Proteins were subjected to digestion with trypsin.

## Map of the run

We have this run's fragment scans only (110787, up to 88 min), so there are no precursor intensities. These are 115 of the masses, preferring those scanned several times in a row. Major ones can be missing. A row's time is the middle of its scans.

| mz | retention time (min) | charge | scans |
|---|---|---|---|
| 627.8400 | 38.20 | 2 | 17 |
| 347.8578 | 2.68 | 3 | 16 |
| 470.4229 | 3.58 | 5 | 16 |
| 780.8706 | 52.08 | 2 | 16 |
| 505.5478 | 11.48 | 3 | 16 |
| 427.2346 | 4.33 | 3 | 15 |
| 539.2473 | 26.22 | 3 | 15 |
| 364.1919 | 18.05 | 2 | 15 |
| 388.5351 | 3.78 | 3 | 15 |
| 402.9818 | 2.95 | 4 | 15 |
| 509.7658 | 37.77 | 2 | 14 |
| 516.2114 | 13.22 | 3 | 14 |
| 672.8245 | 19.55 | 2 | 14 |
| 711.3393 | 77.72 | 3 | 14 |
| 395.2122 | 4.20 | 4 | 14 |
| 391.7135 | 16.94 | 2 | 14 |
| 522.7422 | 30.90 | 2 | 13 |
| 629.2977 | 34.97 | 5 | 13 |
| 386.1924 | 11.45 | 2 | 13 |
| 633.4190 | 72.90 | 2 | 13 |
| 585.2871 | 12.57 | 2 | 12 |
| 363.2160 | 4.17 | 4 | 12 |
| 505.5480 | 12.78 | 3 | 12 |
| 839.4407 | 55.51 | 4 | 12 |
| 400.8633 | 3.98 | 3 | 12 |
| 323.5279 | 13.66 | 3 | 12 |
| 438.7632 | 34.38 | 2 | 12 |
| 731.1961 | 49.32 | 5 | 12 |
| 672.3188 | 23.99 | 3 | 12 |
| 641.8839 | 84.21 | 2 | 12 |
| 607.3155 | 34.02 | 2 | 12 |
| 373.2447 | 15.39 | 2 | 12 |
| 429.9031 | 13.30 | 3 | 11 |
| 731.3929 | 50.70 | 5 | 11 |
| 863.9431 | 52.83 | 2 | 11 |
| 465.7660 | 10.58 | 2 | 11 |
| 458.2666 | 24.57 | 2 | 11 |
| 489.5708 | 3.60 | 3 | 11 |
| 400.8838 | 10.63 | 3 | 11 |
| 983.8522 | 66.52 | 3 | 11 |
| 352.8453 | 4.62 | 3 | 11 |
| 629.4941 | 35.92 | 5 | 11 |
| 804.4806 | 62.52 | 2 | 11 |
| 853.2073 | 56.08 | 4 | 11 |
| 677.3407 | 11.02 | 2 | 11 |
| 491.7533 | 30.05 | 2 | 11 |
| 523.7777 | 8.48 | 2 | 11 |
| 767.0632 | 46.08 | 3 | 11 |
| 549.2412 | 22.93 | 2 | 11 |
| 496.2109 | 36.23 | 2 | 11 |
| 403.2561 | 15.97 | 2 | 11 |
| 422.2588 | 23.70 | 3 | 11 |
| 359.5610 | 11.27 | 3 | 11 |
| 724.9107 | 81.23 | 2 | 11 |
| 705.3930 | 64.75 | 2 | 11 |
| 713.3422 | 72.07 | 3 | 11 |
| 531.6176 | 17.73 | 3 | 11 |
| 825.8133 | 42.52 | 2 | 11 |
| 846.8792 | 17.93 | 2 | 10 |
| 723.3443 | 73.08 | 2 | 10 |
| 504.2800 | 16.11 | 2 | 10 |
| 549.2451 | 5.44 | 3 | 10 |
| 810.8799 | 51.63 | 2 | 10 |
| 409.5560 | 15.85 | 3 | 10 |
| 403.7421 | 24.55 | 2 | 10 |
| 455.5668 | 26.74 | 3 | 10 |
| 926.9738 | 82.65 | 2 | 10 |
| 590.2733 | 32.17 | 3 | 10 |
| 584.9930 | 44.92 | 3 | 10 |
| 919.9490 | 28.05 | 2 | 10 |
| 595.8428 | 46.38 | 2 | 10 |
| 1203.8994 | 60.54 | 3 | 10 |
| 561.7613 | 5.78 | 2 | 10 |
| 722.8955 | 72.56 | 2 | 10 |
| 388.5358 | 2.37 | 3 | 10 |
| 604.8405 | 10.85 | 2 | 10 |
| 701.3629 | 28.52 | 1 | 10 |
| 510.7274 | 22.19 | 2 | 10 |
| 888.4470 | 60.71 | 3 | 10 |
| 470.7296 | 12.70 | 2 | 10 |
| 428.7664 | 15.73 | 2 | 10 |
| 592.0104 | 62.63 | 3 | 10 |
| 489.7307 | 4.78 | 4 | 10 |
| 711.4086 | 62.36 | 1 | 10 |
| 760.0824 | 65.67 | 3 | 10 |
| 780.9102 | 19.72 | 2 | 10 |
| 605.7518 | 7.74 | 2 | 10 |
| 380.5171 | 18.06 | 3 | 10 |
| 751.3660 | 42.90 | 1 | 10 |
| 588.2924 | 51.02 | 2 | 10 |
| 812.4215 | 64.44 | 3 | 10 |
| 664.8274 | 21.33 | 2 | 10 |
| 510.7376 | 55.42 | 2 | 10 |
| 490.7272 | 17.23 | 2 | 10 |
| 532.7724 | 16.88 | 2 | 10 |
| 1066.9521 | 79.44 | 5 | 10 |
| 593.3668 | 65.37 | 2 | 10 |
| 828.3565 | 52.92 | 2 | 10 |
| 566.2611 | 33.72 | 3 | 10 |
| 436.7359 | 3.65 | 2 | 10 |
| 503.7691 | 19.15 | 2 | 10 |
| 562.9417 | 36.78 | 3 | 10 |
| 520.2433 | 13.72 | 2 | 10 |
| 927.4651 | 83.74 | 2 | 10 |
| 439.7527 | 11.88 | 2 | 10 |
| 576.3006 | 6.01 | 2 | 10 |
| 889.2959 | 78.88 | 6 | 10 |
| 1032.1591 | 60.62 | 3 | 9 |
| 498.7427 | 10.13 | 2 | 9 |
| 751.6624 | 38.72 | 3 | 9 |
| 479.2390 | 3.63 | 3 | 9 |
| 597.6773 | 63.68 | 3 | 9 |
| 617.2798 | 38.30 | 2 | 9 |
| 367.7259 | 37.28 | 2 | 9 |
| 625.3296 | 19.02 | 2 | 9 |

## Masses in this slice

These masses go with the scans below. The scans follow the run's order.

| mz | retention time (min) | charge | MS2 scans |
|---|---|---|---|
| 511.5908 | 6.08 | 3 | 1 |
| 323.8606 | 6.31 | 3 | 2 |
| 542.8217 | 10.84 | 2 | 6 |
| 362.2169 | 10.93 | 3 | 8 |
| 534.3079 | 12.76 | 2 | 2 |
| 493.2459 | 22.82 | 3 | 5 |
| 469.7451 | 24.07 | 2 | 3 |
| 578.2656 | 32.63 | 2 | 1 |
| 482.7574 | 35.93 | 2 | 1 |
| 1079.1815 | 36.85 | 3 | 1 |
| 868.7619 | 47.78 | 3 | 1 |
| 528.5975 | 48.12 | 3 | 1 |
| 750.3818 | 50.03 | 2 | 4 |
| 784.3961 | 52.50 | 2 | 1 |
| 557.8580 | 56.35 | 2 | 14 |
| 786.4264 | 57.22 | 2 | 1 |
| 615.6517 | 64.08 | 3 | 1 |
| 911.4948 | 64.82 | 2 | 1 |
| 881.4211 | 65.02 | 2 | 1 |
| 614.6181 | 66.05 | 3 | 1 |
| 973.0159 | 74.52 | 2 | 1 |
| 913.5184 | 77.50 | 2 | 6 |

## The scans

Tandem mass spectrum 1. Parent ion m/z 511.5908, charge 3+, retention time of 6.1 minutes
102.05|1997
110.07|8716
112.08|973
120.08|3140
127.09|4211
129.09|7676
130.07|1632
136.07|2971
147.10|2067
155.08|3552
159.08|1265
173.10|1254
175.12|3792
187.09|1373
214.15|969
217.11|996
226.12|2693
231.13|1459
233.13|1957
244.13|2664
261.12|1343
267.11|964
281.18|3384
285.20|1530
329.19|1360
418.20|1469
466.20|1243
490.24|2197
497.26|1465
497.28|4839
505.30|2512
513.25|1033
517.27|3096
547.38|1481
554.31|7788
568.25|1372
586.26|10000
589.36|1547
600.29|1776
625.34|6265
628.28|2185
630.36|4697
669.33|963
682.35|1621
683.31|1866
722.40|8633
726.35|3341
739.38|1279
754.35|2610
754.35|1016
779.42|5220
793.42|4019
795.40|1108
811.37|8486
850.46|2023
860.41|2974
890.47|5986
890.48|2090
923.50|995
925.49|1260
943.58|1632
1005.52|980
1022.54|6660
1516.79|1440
Best candidate: DRGEAGPAGPAGPAGPR
How sure: high, 99%
Runners-up: nothing close
Fragment assignments: y(1)+ at 175.12 | y(5)+ at 497.28 | y(6)+ at 554.31 | y(7)+ at 625.34 | y(8)+ at 722.40 | y(9)+ at 779.42 | y(10)+ at 850.46 | b(6)+ at 586.26 | b(7)+ at 683.31 | b(8)+ at 754.35 | b(9)+ at 811.37 | b(11)++ at 490.24 | b(6)-H2O+ at 568.25 | a(8)+ at 726.35 | imm. E at 102.05

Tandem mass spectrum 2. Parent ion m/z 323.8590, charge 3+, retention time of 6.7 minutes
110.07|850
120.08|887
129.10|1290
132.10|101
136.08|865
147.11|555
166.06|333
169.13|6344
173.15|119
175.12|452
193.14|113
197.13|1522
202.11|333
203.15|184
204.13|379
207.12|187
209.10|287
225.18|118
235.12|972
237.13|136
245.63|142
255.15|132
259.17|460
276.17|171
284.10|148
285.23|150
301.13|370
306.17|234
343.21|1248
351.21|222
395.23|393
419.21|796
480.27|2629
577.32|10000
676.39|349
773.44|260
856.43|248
Best candidate: PVPVPHAPR
How sure: high, 99%
Runners-up: nothing close
Fragment assignments: y(1)+ at 175.12 | y(3)+ at 343.21 | y(4)+ at 480.27 | y(5)+ at 577.32 | y(6)+ at 676.39 | y(7)+ at 773.44 | b(2)+ at 197.13 | y(2)-NH3+ at 255.15 | b(3)-H2O+ at 276.17 | a(2)+ at 169.13 | PH-CO internal at 207.12 | HA internal at 209.10 | PH internal at 235.12 | imm. H at 110.07

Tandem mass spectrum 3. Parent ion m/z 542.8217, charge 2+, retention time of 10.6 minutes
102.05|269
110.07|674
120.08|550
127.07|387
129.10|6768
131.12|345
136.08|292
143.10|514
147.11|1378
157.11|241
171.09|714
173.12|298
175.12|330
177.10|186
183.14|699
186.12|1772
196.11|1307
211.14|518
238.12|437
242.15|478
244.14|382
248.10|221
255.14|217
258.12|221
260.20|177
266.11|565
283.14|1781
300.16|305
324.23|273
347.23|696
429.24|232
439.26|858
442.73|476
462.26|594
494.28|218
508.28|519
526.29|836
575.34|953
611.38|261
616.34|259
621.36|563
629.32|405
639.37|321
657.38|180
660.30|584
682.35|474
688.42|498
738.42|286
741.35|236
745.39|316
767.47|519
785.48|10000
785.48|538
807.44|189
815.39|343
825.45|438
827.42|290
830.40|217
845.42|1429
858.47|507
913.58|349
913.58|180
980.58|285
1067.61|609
Best candidate: NGKPILDSIK
How sure: high, 99%
Runners-up: nothing close
Fragment assignments: y(2)+ at 260.20 | y(3)+ at 347.23 | y(4)+ at 462.26 | y(5)+ at 575.34 | y(6)+ at 688.42 | y(7)+ at 785.48 | y(8)+ at 913.58 | b(7)+ at 738.42 | b(8)+ at 825.45 | y(1)-H2O+ at 129.10 | y(7)-H2O+ at 767.47 | b(3)-NH3+ at 283.14 | b(8)-H2O+ at 807.44 | PIL internal at 324.23 | PILD internal at 439.26 | PILDS internal at 526.29 | PILDSI internal at 639.37

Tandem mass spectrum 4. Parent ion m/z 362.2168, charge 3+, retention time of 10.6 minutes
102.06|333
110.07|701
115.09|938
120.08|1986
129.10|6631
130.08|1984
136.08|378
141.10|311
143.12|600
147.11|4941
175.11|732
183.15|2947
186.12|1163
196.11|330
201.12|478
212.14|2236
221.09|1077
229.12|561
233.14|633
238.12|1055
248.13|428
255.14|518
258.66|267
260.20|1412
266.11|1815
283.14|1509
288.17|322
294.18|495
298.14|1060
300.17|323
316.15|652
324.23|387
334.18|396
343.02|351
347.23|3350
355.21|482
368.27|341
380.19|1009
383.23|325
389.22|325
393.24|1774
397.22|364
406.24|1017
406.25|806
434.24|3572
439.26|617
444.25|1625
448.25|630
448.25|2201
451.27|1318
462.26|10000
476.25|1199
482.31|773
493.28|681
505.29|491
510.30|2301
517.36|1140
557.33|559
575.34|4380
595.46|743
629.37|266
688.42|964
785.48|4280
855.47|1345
The same neutral mass as scan 3, at another charge and at about the same time. Shared peaks include scan 3's y(2)+, y(3)+, y(4)+, y(5)+, y(6)+ and y(7)+.
Best candidate: NGKPILDSIK
How sure: high, 99%
Runners-up: nothing close
Fragment assignments: y(1)+ at 147.11 | y(2)+ at 260.20 | y(3)+ at 347.23 | y(4)+ at 462.26 | y(5)+ at 575.34 | y(5)++ at 288.17 | y(6)+ at 688.42 | y(7)+ at 785.48 | y(7)++ at 393.24 | b(3)+ at 300.17 | b(4)+ at 397.22 | b(5)+ at 510.30 | y(1)-H2O+ at 129.10 | y(5)-H2O+ at 557.33 | b(3)-NH3+ at 283.14 | b(4)-NH3+ at 380.19 | b(5)-NH3+ at 493.28 | SI internal at 201.12 | LD internal at 229.12 | LDS-H2O internal at 298.14 | LDS internal at 316.15 | PIL internal at 324.23 | PILD internal at 439.26

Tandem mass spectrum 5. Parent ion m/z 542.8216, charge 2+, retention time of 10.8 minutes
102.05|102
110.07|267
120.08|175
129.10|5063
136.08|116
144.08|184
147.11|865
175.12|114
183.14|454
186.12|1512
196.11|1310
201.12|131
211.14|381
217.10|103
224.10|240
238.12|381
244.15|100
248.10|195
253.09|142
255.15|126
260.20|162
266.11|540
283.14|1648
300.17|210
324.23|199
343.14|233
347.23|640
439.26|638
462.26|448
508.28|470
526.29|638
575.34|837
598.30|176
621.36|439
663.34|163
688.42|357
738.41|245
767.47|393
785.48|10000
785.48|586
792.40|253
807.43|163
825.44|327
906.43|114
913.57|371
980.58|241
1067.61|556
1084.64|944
Same neutral mass as scan 4, at another charge and at about the same time. The peaks in common include scan 4's b(3)+, y(1)+, y(2)+, y(3)+, y(4)+, y(5)+, y(6)+ and y(7)+.
Best candidate: NGKPILDSIK
How sure: high, 99%
Runners-up: nothing close
Fragment assignments: y(1)+ at 147.11 | y(2)+ at 260.20 | y(3)+ at 347.23 | y(4)+ at 462.26 | y(5)+ at 575.34 | y(6)+ at 688.42 | y(7)+ at 785.48 | y(8)+ at 913.57 | b(3)+ at 300.17 | b(7)+ at 738.41 | b(8)+ at 825.44 | y(1)-H2O+ at 129.10 | y(7)-H2O+ at 767.47 | b(3)-NH3+ at 283.14 | b(8)-H2O+ at 807.43 | a(2)+ at 144.08 | GK internal at 186.12 | SI internal at 201.12 | PIL internal at 324.23 | PILD internal at 439.26 | PILDS internal at 526.29

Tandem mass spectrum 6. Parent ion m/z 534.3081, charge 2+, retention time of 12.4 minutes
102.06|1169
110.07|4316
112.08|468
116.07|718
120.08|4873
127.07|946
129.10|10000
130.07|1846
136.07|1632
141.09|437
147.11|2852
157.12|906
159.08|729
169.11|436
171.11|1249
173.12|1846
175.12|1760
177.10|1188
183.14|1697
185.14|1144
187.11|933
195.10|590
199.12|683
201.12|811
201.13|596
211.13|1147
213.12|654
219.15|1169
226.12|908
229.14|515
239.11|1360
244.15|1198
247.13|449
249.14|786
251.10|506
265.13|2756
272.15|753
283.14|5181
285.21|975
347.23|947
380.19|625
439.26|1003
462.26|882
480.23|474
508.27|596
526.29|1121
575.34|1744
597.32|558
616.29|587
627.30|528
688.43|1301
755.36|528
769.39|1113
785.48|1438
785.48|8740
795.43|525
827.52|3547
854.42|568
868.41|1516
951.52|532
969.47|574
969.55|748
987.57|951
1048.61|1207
Relative to scan 4, this peptide measures about 17.03 Da lighter. Recurring here: that scan's y(1)+, y(3)+, y(4)+, y(5)+, y(6)+ and y(7)+. Moved by the same mass: that scan's b(3)+ to 283.14, b(4)+ to 380.19.
Best candidate: N[Ammonia-loss]GKPILDSIK
How sure: medium, 65%
Runners-up: none of these [very low, 35%]
Fragment assignments: y(1)+ at 147.11 | y(3)+ at 347.23 | y(4)+ at 462.26 | y(5)+ at 575.34 | y(6)+ at 688.43 | y(7)+ at 785.48 | b(3)+ at 283.14 | b(4)+ at 380.19 | b(3)-H2O+ at 265.13 | PILD internal at 439.26

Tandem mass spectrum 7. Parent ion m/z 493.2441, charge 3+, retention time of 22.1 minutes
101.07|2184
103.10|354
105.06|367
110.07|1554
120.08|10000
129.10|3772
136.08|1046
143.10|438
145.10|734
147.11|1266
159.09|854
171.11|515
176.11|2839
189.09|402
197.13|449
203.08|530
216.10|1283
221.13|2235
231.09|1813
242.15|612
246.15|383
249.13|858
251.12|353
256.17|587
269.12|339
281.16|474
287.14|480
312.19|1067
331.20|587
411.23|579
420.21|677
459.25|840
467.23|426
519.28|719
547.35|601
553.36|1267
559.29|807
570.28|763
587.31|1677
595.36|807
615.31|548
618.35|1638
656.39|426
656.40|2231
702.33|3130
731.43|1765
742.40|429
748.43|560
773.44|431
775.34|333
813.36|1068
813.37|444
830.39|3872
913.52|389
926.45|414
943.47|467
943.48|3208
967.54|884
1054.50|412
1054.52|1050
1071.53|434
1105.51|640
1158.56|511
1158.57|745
Best candidate: FTASQLQDQFHR
How sure: high, 99%
Runners-up: nothing close
Fragment assignments: y(3)+ at 459.25 | y(4)+ at 587.31 | y(5)+ at 702.33 | y(6)+ at 830.39 | y(7)+ at 943.48 | y(8)+ at 1071.53 | y(9)+ at 1158.56 | y(10)++ at 615.31 | b(2)+ at 249.13 | y(4)-NH3+ at 570.28 | y(6)-NH3+ at 813.36 | y(7)-NH3+ at 926.45 | y(8)-NH3+ at 1054.50 | a(2)+ at 221.13 | SQ internal at 216.10 | ASQ-H2O internal at 269.12 | ASQ internal at 287.14 | imm. Q at 101.07 | imm. H at 110.07 | imm. F at 120.08

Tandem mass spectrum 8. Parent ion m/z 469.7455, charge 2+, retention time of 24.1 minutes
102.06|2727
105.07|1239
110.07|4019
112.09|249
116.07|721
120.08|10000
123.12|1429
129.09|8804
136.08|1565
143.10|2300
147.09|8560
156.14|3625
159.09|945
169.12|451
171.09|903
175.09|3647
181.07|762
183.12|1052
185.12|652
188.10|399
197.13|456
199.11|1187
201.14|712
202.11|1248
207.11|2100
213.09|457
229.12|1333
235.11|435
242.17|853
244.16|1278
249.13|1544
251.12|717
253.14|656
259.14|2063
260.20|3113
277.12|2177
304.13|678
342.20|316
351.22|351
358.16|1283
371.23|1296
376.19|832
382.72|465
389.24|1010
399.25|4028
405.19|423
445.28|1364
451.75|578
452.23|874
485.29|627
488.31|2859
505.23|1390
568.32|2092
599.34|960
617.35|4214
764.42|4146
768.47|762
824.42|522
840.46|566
Best candidate: SSFEVEIK
How sure: high, 98%
Runners-up: nothing close
Fragment assignments: y(2)+ at 260.20 | y(3)+ at 389.24 | y(4)+ at 488.31 | y(5)+ at 617.35 | y(6)+ at 764.42 | y(6)++ at 382.72 | y(3)-H2O+ at 371.23 | y(5)-H2O+ at 599.34 | b(3)-H2O+ at 304.13 | EVE internal at 358.16 | FEV internal at 376.19 | FEVE internal at 505.23 | imm. E at 102.06 | imm. F at 120.08

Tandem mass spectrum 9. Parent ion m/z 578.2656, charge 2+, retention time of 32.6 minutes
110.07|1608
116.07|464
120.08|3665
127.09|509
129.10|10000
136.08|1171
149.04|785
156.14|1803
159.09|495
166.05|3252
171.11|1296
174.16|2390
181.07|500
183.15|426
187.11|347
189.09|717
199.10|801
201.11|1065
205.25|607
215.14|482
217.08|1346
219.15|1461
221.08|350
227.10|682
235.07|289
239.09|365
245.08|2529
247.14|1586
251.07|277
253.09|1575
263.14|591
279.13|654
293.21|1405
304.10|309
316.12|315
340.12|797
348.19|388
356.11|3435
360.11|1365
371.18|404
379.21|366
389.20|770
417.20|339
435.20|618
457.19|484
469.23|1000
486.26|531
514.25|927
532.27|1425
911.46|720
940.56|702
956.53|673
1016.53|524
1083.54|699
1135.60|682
Best candidate: VFTPEEISSM[Oxidation]
How sure: high, 99%
Runners-up: nothing close
Fragment assignments: y(1)+ at 166.05 | y(2)+ at 253.09 | y(3)+ at 340.12 | b(2)+ at 247.14 | b(3)+ at 348.19 | y(2)-CH4SO+ at 189.09 | y(2)-H2O+ at 235.07 | a(2)+ at 219.15 | EISS internal at 417.20 | TPEE internal at 457.19 | PEEI internal at 469.23 | imm. F at 120.08

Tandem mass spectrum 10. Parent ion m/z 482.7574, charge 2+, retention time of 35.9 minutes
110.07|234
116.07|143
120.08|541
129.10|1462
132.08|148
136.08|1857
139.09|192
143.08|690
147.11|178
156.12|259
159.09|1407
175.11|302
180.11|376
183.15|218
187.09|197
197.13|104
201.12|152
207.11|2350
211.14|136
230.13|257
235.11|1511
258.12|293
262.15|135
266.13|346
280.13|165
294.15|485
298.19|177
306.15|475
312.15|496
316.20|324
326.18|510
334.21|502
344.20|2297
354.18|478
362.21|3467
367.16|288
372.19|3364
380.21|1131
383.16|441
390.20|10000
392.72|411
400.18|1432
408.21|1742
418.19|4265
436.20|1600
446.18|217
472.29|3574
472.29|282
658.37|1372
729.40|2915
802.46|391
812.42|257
Best candidate: AYAWPLSR selected as M+1
How sure: fairly high, 95%
Runners-up: nothing close
Fragment assignments: y(2)+ at 262.15 | y(4)+ at 472.29 | y(5)+ at 658.37 | y(6)+ at 729.40 | b(2)+ at 235.11 | b(3)+ at 306.15 | a(2)+ at 207.11 | imm. Y at 136.08 | imm. W at 159.09

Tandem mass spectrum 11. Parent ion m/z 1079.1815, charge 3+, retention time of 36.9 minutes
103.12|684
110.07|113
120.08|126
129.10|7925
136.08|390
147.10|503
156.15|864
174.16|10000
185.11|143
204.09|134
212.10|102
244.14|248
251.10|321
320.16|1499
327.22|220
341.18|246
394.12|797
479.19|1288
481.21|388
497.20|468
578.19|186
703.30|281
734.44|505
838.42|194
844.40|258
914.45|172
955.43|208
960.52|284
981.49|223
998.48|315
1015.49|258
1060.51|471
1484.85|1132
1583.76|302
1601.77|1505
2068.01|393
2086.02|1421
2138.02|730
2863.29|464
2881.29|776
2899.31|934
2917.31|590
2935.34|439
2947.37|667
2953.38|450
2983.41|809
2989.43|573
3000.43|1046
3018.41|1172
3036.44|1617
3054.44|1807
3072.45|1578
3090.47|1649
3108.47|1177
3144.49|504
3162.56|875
Best candidate: unidentified

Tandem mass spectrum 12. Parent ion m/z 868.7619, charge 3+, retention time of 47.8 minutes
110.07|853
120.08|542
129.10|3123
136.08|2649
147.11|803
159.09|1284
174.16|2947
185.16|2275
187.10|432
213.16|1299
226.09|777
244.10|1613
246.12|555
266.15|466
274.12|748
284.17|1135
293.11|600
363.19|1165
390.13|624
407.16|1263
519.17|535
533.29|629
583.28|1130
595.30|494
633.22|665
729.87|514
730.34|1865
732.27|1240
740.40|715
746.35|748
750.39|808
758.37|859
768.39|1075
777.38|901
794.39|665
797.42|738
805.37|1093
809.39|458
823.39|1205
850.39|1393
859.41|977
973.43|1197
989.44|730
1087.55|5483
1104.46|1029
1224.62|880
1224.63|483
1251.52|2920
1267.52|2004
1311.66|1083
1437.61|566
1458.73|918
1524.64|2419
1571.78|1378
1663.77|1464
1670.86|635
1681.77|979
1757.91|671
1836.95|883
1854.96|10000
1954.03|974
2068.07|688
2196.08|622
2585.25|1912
Best candidate: QDYENVPSVIFSHPEAGSIGLSEK selected as M+1
How sure: high, 98%
Runners-up: nothing close
Fragment assignments: y(3)+ at 363.19 | y(5)+ at 533.29 | y(11)+ at 1087.55 | y(12)+ at 1224.62 | y(13)+ at 1311.66 | y(14)+ at 1458.73 | y(14)++ at 729.87 | y(16)+ at 1670.86 | y(17)+ at 1757.91 | y(18)+ at 1854.96 | y(19)+ at 1954.03 | y(20)+ at 2068.07 | b(2)+ at 244.10 | b(3)+ at 407.16 | y(1)-H2O+ at 129.10 | y(18)-H2O+ at 1836.95 | b(2)-H2O+ at 226.09 | b(3)-NH3+ at 390.13 | b(4)-NH3+ at 519.17 | b(5)-NH3+ at 633.22 | VI internal at 213.16 | YE internal at 293.11 | imm. H at 110.07 | imm. F at 120.08 | imm. Y at 136.08

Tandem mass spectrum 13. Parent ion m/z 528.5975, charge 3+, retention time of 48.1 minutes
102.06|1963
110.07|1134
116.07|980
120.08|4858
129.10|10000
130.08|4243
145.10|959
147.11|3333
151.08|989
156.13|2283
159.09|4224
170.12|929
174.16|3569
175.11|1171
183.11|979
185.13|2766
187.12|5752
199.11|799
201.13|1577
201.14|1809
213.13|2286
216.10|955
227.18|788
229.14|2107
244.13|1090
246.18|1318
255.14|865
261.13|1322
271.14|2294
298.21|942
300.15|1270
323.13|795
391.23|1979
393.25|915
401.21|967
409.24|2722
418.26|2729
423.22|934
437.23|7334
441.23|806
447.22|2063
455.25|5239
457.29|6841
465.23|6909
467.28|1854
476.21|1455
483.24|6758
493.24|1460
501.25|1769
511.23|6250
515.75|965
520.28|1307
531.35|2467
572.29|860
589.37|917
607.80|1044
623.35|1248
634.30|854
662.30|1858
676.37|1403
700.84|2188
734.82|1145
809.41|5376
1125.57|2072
Best candidate: M[Oxidation]ISQWLGEETFVK
How sure: fairly high, 90%
Runners-up: nothing close
Fragment assignments: y(1)+ at 147.11 | y(2)+ at 246.18 | y(3)+ at 393.25 | y(5)+ at 623.35 | y(7)+ at 809.41 | b(2)+ at 261.13 | b(4)+ at 476.21 | b(5)+ at 662.30 | y(1)-H2O+ at 129.10 | a(5)+ at 634.30 | imm. E at 102.06 | imm. F at 120.08

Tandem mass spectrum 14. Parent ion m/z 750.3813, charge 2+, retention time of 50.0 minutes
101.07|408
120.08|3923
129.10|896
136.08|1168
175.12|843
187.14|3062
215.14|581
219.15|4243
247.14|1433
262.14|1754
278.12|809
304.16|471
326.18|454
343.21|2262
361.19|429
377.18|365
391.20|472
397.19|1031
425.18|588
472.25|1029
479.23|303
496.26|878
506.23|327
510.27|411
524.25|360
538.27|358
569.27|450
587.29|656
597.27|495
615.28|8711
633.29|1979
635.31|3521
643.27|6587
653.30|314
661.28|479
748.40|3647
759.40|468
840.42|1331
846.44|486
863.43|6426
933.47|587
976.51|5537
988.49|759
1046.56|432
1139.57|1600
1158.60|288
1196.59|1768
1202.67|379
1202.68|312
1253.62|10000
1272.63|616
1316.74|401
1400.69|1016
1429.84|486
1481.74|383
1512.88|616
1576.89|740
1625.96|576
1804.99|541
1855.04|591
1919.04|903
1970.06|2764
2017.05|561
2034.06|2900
Best candidate: VFGGYLDIYEPAR
How sure: high, 99%
Runners-up: nothing close
Fragment assignments: y(1)+ at 175.12 | y(3)+ at 343.21 | y(4)+ at 472.25 | y(5)+ at 635.31 | y(6)+ at 748.40 | y(7)+ at 863.43 | y(8)+ at 976.51 | y(9)+ at 1139.57 | y(10)+ at 1196.59 | y(11)+ at 1253.62 | y(12)+ at 1400.69 | b(2)+ at 247.14 | b(3)+ at 304.16 | b(4)+ at 361.19 | b(5)+ at 524.25 | y(3)-NH3+ at 326.18 | a(2)+ at 219.15 | a(5)+ at 496.26 | GGYL internal at 391.20 | FGGY internal at 425.18 | imm. F at 120.08 | imm. Y at 136.08

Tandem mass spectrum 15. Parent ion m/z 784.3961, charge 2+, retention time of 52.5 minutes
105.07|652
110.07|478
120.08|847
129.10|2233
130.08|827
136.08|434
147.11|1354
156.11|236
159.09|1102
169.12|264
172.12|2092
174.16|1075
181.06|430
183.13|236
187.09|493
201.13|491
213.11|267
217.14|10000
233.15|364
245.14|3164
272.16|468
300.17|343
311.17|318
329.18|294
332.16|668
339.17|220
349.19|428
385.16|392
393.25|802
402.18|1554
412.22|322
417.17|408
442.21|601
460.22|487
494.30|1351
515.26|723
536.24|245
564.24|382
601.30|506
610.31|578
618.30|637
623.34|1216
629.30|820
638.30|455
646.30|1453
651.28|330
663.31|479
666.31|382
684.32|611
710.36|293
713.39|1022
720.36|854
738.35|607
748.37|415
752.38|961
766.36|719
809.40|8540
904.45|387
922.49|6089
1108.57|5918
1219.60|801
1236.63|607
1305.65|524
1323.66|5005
Against scan 13, the neutral mass is about 15.99 Da lighter. Shared peaks include that scan's y(3)+, y(5)+ and y(7)+. Shifted by that mass: that scan's b(2)+ to 245.14, b(4)+ to 460.22, b(5)+ to 646.30.
Best candidate: MISQWLGEETFVK
How sure: high, 99%
Runners-up: nothing close
Fragment assignments: y(3)+ at 393.25 | y(4)+ at 494.30 | y(5)+ at 623.34 | y(6)+ at 752.38 | y(7)+ at 809.40 | y(8)+ at 922.49 | y(9)+ at 1108.57 | y(10)+ at 1236.63 | y(11)+ at 1323.66 | b(2)+ at 245.14 | b(3)+ at 332.16 | b(4)+ at 460.22 | b(5)+ at 646.30 | y(10)-NH3+ at 1219.60 | y(10)-NH3++ at 610.31 | y(11)-H2O+ at 1305.65 | y(12)-NH3++ at 710.36 | b(4)-H2O+ at 442.21 | a(2)+ at 217.14 | a(5)+ at 618.30 | WL internal at 300.17 | ISQ-H2O internal at 311.17 | ISQ internal at 329.18 | SQW internal at 402.18 | ISQW internal at 515.26 | imm. F at 120.08 | imm. W at 159.09

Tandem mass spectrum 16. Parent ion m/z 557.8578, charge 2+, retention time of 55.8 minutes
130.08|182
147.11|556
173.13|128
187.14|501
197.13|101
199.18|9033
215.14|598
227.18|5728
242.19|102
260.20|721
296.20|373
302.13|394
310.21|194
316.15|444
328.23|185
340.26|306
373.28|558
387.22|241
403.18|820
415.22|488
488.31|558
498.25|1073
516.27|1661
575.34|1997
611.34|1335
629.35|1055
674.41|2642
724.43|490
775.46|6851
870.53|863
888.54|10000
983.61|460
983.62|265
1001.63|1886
Best candidate: ILLTVSDIIK
How sure: high, 99%
Runners-up: nothing close
Fragment assignments: y(1)+ at 147.11 | y(2)+ at 260.20 | y(3)+ at 373.28 | y(4)+ at 488.31 | y(5)+ at 575.34 | y(6)+ at 674.41 | y(7)+ at 775.46 | y(8)+ at 888.54 | y(9)+ at 1001.63 | b(2)+ at 227.18 | b(3)+ at 340.26 | y(1)-NH3+ at 130.08 | y(2)-H2O+ at 242.19 | y(8)-H2O+ at 870.53 | y(9)-H2O+ at 983.61 | b(7)-H2O+ at 724.43 | a(2)+ at 199.18 | LT-CO internal at 187.14 | LT-H2O internal at 197.13 | LT internal at 215.14 | VSD internal at 302.13 | LLT-H2O internal at 310.21 | SDI internal at 316.15 | LLT internal at 328.23 | TVSD internal at 403.18 | VSDI internal at 415.22

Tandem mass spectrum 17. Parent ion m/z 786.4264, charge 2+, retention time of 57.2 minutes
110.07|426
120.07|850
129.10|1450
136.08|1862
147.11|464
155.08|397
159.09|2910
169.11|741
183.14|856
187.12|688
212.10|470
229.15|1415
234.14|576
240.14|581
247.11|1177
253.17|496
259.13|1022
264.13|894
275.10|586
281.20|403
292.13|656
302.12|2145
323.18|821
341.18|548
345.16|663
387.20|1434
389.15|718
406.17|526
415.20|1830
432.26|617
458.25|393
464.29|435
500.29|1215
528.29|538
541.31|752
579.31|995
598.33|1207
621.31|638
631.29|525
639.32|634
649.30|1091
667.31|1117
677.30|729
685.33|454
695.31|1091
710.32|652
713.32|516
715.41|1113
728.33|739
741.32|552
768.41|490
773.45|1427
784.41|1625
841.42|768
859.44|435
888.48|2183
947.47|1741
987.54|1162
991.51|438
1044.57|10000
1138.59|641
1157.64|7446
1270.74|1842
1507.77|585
Best candidate: GPM[Oxidation]IIGVDVIEGSLR
How sure: high, 99%
Runners-up: nothing close
Fragment assignments: y(4)+ at 432.26 | y(7)+ at 773.45 | y(8)+ at 888.48 | y(9)+ at 987.54 | y(10)+ at 1044.57 | y(11)+ at 1157.64 | y(12)+ at 1270.74 | b(2)+ at 155.08 | b(3)+ at 302.12 | b(4)+ at 415.20 | b(5)+ at 528.29 | b(5)-CH4SO+ at 464.29 | a(5)+ at 500.29

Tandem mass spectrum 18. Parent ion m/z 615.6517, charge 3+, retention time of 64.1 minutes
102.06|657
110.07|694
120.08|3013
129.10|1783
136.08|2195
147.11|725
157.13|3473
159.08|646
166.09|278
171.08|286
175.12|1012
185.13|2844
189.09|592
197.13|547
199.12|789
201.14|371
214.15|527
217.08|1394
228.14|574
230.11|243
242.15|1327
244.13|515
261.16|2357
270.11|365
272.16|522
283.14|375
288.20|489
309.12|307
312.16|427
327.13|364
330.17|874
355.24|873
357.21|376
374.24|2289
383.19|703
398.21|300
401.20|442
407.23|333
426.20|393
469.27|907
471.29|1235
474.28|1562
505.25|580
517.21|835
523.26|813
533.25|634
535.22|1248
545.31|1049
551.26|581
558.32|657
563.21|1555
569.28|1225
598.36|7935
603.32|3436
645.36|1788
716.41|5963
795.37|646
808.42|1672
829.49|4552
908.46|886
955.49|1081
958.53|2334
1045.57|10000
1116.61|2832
Best candidate: ESQVFSVLFYSSPNLK
How sure: fairly high, 95%
Runners-up: ESQVFSVLFYSSPLNK [very low, 5%]
The order of two neighbouring residues is in doubt.
Fragment assignments, assuming the first: y(1)+ at 147.11 | y(3)+ at 374.24 | y(4)+ at 471.29 | y(5)+ at 558.32 | y(6)+ at 645.36 | y(7)+ at 808.42 | y(8)+ at 955.49 | b(2)+ at 217.08 | y(1)-H2O+ at 129.10 | y(3)-NH3+ at 357.21 | b(3)-H2O+ at 327.13 | b(4)-H2O+ at 426.20 | a(2)+ at 189.09 | imm. F at 120.08 | imm. Y at 136.08

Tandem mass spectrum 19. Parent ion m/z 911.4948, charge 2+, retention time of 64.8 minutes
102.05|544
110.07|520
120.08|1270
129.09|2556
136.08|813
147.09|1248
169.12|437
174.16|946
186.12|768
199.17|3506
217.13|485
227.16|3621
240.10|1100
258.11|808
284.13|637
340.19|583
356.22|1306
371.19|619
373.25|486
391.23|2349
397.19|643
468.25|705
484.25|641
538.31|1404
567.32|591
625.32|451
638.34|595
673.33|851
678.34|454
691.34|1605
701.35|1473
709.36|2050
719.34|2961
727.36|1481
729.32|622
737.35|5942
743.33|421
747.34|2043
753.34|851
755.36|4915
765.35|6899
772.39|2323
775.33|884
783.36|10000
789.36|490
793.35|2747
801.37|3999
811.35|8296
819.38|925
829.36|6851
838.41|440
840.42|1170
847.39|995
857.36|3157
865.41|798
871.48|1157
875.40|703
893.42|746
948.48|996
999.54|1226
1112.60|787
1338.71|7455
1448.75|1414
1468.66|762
Best candidate: LLEQPEIQVAYFPFK
How sure: high, 99%
Runners-up: nothing close
Fragment assignments: y(3)+ at 391.23 | y(4)+ at 538.31 | y(5)+ at 701.35 | y(6)+ at 772.39 | y(7)+ at 871.48 | y(8)+ at 999.54 | y(9)+ at 1112.60 | y(11)+ at 1338.71 | b(3)+ at 356.22 | y(6)-NH3+ at 755.36 | y(12)-H2O+ at 1448.75 | PEI internal at 340.19 | LEQ internal at 371.19 | LEQP internal at 468.25 | PEIQV internal at 567.32 | imm. E at 102.05 | imm. F at 120.08 | imm. Y at 136.08

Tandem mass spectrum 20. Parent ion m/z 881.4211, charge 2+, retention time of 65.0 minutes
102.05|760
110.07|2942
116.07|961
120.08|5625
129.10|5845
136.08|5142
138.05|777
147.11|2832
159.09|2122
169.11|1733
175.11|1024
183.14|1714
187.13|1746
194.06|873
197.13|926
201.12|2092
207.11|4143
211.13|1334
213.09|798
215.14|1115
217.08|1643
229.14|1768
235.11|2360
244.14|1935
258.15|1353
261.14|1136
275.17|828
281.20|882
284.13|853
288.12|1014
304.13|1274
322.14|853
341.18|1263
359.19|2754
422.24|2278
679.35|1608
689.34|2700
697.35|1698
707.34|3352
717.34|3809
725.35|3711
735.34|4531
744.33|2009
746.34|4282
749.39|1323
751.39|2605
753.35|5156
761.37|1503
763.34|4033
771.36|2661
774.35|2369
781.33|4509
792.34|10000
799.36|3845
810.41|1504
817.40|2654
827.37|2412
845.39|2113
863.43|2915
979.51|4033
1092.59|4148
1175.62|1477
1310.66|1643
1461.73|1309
Best candidate: SFSEAM[Oxidation]LDLDTLFQK selected as M+1
How sure: high, 99%
Runners-up: nothing close
Fragment assignments: y(1)+ at 147.11 | y(2)+ at 275.17 | y(3)+ at 422.24 | y(6)+ at 751.39 | y(8)+ at 979.51 | y(9)+ at 1092.59 | y(11)+ at 1310.66 | b(2)+ at 235.11 | b(3)+ at 322.14 | y(2)-NH3+ at 258.15 | b(3)-H2O+ at 304.13 | a(2)+ at 207.11 | SEA internal at 288.12 | imm. E at 102.05 | imm. F at 120.08

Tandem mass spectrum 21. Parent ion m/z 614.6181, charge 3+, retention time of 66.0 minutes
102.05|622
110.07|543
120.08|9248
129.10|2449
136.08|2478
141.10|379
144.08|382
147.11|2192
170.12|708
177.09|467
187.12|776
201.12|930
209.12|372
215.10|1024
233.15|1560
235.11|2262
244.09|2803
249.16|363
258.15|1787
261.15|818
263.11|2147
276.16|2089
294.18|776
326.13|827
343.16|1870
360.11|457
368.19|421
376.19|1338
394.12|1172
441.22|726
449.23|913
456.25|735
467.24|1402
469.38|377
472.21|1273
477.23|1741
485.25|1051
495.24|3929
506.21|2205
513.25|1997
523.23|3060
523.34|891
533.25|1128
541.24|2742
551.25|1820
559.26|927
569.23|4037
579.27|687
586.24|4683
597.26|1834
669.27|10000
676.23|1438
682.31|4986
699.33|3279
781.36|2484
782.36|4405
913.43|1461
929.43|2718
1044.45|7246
Best candidate: QDVENLVDFIYDDEK
How sure: high, 99%
Runners-up: nothing close
Fragment assignments: y(2)+ at 276.16 | y(4)+ at 506.21 | y(5)+ at 669.27 | y(6)+ at 782.36 | y(7)+ at 929.43 | y(8)+ at 1044.45 | b(2)+ at 244.09 | b(3)+ at 343.16 | b(4)+ at 472.21 | b(5)+ at 586.24 | b(6)+ at 699.33 | b(8)+ at 913.43 | y(2)-H2O+ at 258.15 | b(3)-NH3+ at 326.13 | b(6)-NH3+ at 682.31 | DV internal at 215.10 | DDE internal at 360.11 | DFI internal at 376.19 | YDD internal at 394.12 | VENL internal at 456.25 | imm. F at 120.08 | imm. Y at 136.08

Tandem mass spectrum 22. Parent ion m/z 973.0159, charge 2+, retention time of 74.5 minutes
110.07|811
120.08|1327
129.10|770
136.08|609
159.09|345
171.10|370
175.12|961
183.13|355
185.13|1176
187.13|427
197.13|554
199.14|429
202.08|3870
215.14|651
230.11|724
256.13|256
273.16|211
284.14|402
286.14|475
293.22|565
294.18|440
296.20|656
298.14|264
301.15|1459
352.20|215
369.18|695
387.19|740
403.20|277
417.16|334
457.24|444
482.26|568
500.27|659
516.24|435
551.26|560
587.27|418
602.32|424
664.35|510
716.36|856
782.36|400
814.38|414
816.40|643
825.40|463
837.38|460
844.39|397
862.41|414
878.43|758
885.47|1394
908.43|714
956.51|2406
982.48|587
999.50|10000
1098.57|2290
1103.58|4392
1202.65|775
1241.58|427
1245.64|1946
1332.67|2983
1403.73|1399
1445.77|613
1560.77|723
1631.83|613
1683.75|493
Best candidate: ITVADLSFVPWNNVVDR
How sure: high, 99%
Runners-up: nothing close
Fragment assignments: y(1)+ at 175.12 | y(5)+ at 602.32 | y(6)+ at 716.36 | y(8)+ at 999.50 | y(9)+ at 1098.57 | y(10)+ at 1245.64 | y(11)+ at 1332.67 | y(12)+ at 1445.77 | y(13)+ at 1560.77 | y(14)+ at 1631.83 | y(14)++ at 816.40 | b(2)+ at 215.14 | b(5)+ at 500.27 | y(8)-NH3+ at 982.48 | b(2)-H2O+ at 197.13 | b(3)-H2O+ at 296.20 | b(5)-H2O+ at 482.26 | PW internal at 284.14 | VAD internal at 286.14 | TVAD internal at 387.19 | imm. F at 120.08 | imm. W at 159.09

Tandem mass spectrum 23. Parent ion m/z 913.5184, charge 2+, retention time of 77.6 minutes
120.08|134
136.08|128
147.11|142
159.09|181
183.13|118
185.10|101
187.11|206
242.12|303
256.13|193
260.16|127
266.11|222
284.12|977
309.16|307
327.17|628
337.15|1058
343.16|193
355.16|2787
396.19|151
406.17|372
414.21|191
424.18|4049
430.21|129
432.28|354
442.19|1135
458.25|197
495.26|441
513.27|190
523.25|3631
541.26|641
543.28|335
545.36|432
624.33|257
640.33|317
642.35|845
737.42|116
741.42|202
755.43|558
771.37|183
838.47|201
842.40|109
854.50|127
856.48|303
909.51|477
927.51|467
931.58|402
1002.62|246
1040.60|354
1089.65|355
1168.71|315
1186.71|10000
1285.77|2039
Best candidate: [Gln->pyro-Glu]-QATASVVPSASSLVITALK
How sure: high, 99%
Runners-up: nothing close
Fragment assignments: y(1)+ at 147.11 | y(4)+ at 432.28 | y(5)+ at 545.36 | y(9)+ at 931.58 | y(10)+ at 1002.62 | y(11)+ at 1089.65 | y(12)+ at 1186.71 | y(13)+ at 1285.77 | b(3)+ at 284.12 | b(4)+ at 355.16 | b(5)+ at 442.19 | b(6)+ at 541.26 | b(7)+ at 640.33 | b(3)-H2O+ at 266.11 | b(4)-H2O+ at 337.15 | b(5)-H2O+ at 424.18 | b(6)-H2O+ at 523.25 | a(3)+ at 256.13 | a(4)+ at 327.17 | a(6)+ at 513.27 | PSAS internal at 343.16 | PSASSL internal at 543.28

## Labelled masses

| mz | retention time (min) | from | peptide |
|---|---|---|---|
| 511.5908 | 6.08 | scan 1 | DRGEAGPAGPAGPAGPR |
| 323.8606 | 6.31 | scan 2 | PVPVPHAPR |
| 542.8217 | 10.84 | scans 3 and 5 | NGKPILDSIK |
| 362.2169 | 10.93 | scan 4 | NGKPILDSIK |
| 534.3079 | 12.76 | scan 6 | N[Ammonia-loss]GKPILDSIK (uncertain) |
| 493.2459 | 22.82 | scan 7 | FTASQLQDQFHR |
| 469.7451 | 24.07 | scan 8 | SSFEVEIK |
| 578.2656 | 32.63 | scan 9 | VFTPEEISSM[Oxidation] |
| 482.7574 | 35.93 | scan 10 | AYAWPLSR selected as M+1 |
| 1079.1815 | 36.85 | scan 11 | unknown |
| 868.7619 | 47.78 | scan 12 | QDYENVPSVIFSHPEAGSIGLSEK selected as M+1 |
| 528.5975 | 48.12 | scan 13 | M[Oxidation]ISQWLGEETFVK |
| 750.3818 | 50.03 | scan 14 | VFGGYLDIYEPAR |
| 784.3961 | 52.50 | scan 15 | MISQWLGEETFVK |
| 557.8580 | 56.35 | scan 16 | ILLTVSDIIK |
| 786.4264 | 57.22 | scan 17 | GPM[Oxidation]IIGVDVIEGSLR |
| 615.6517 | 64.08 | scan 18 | ESQVFSVLFYSSPNLK |
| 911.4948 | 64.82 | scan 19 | LLEQPEIQVAYFPFK |
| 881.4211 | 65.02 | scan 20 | SFSEAM[Oxidation]LDLDTLFQK selected as M+1 |
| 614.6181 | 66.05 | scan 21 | QDVENLVDFIYDDEK |
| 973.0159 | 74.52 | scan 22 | ITVADLSFVPWNNVVDR |
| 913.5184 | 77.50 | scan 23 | [Gln->pyro-Glu]-QATASVVPSASSLVITALK |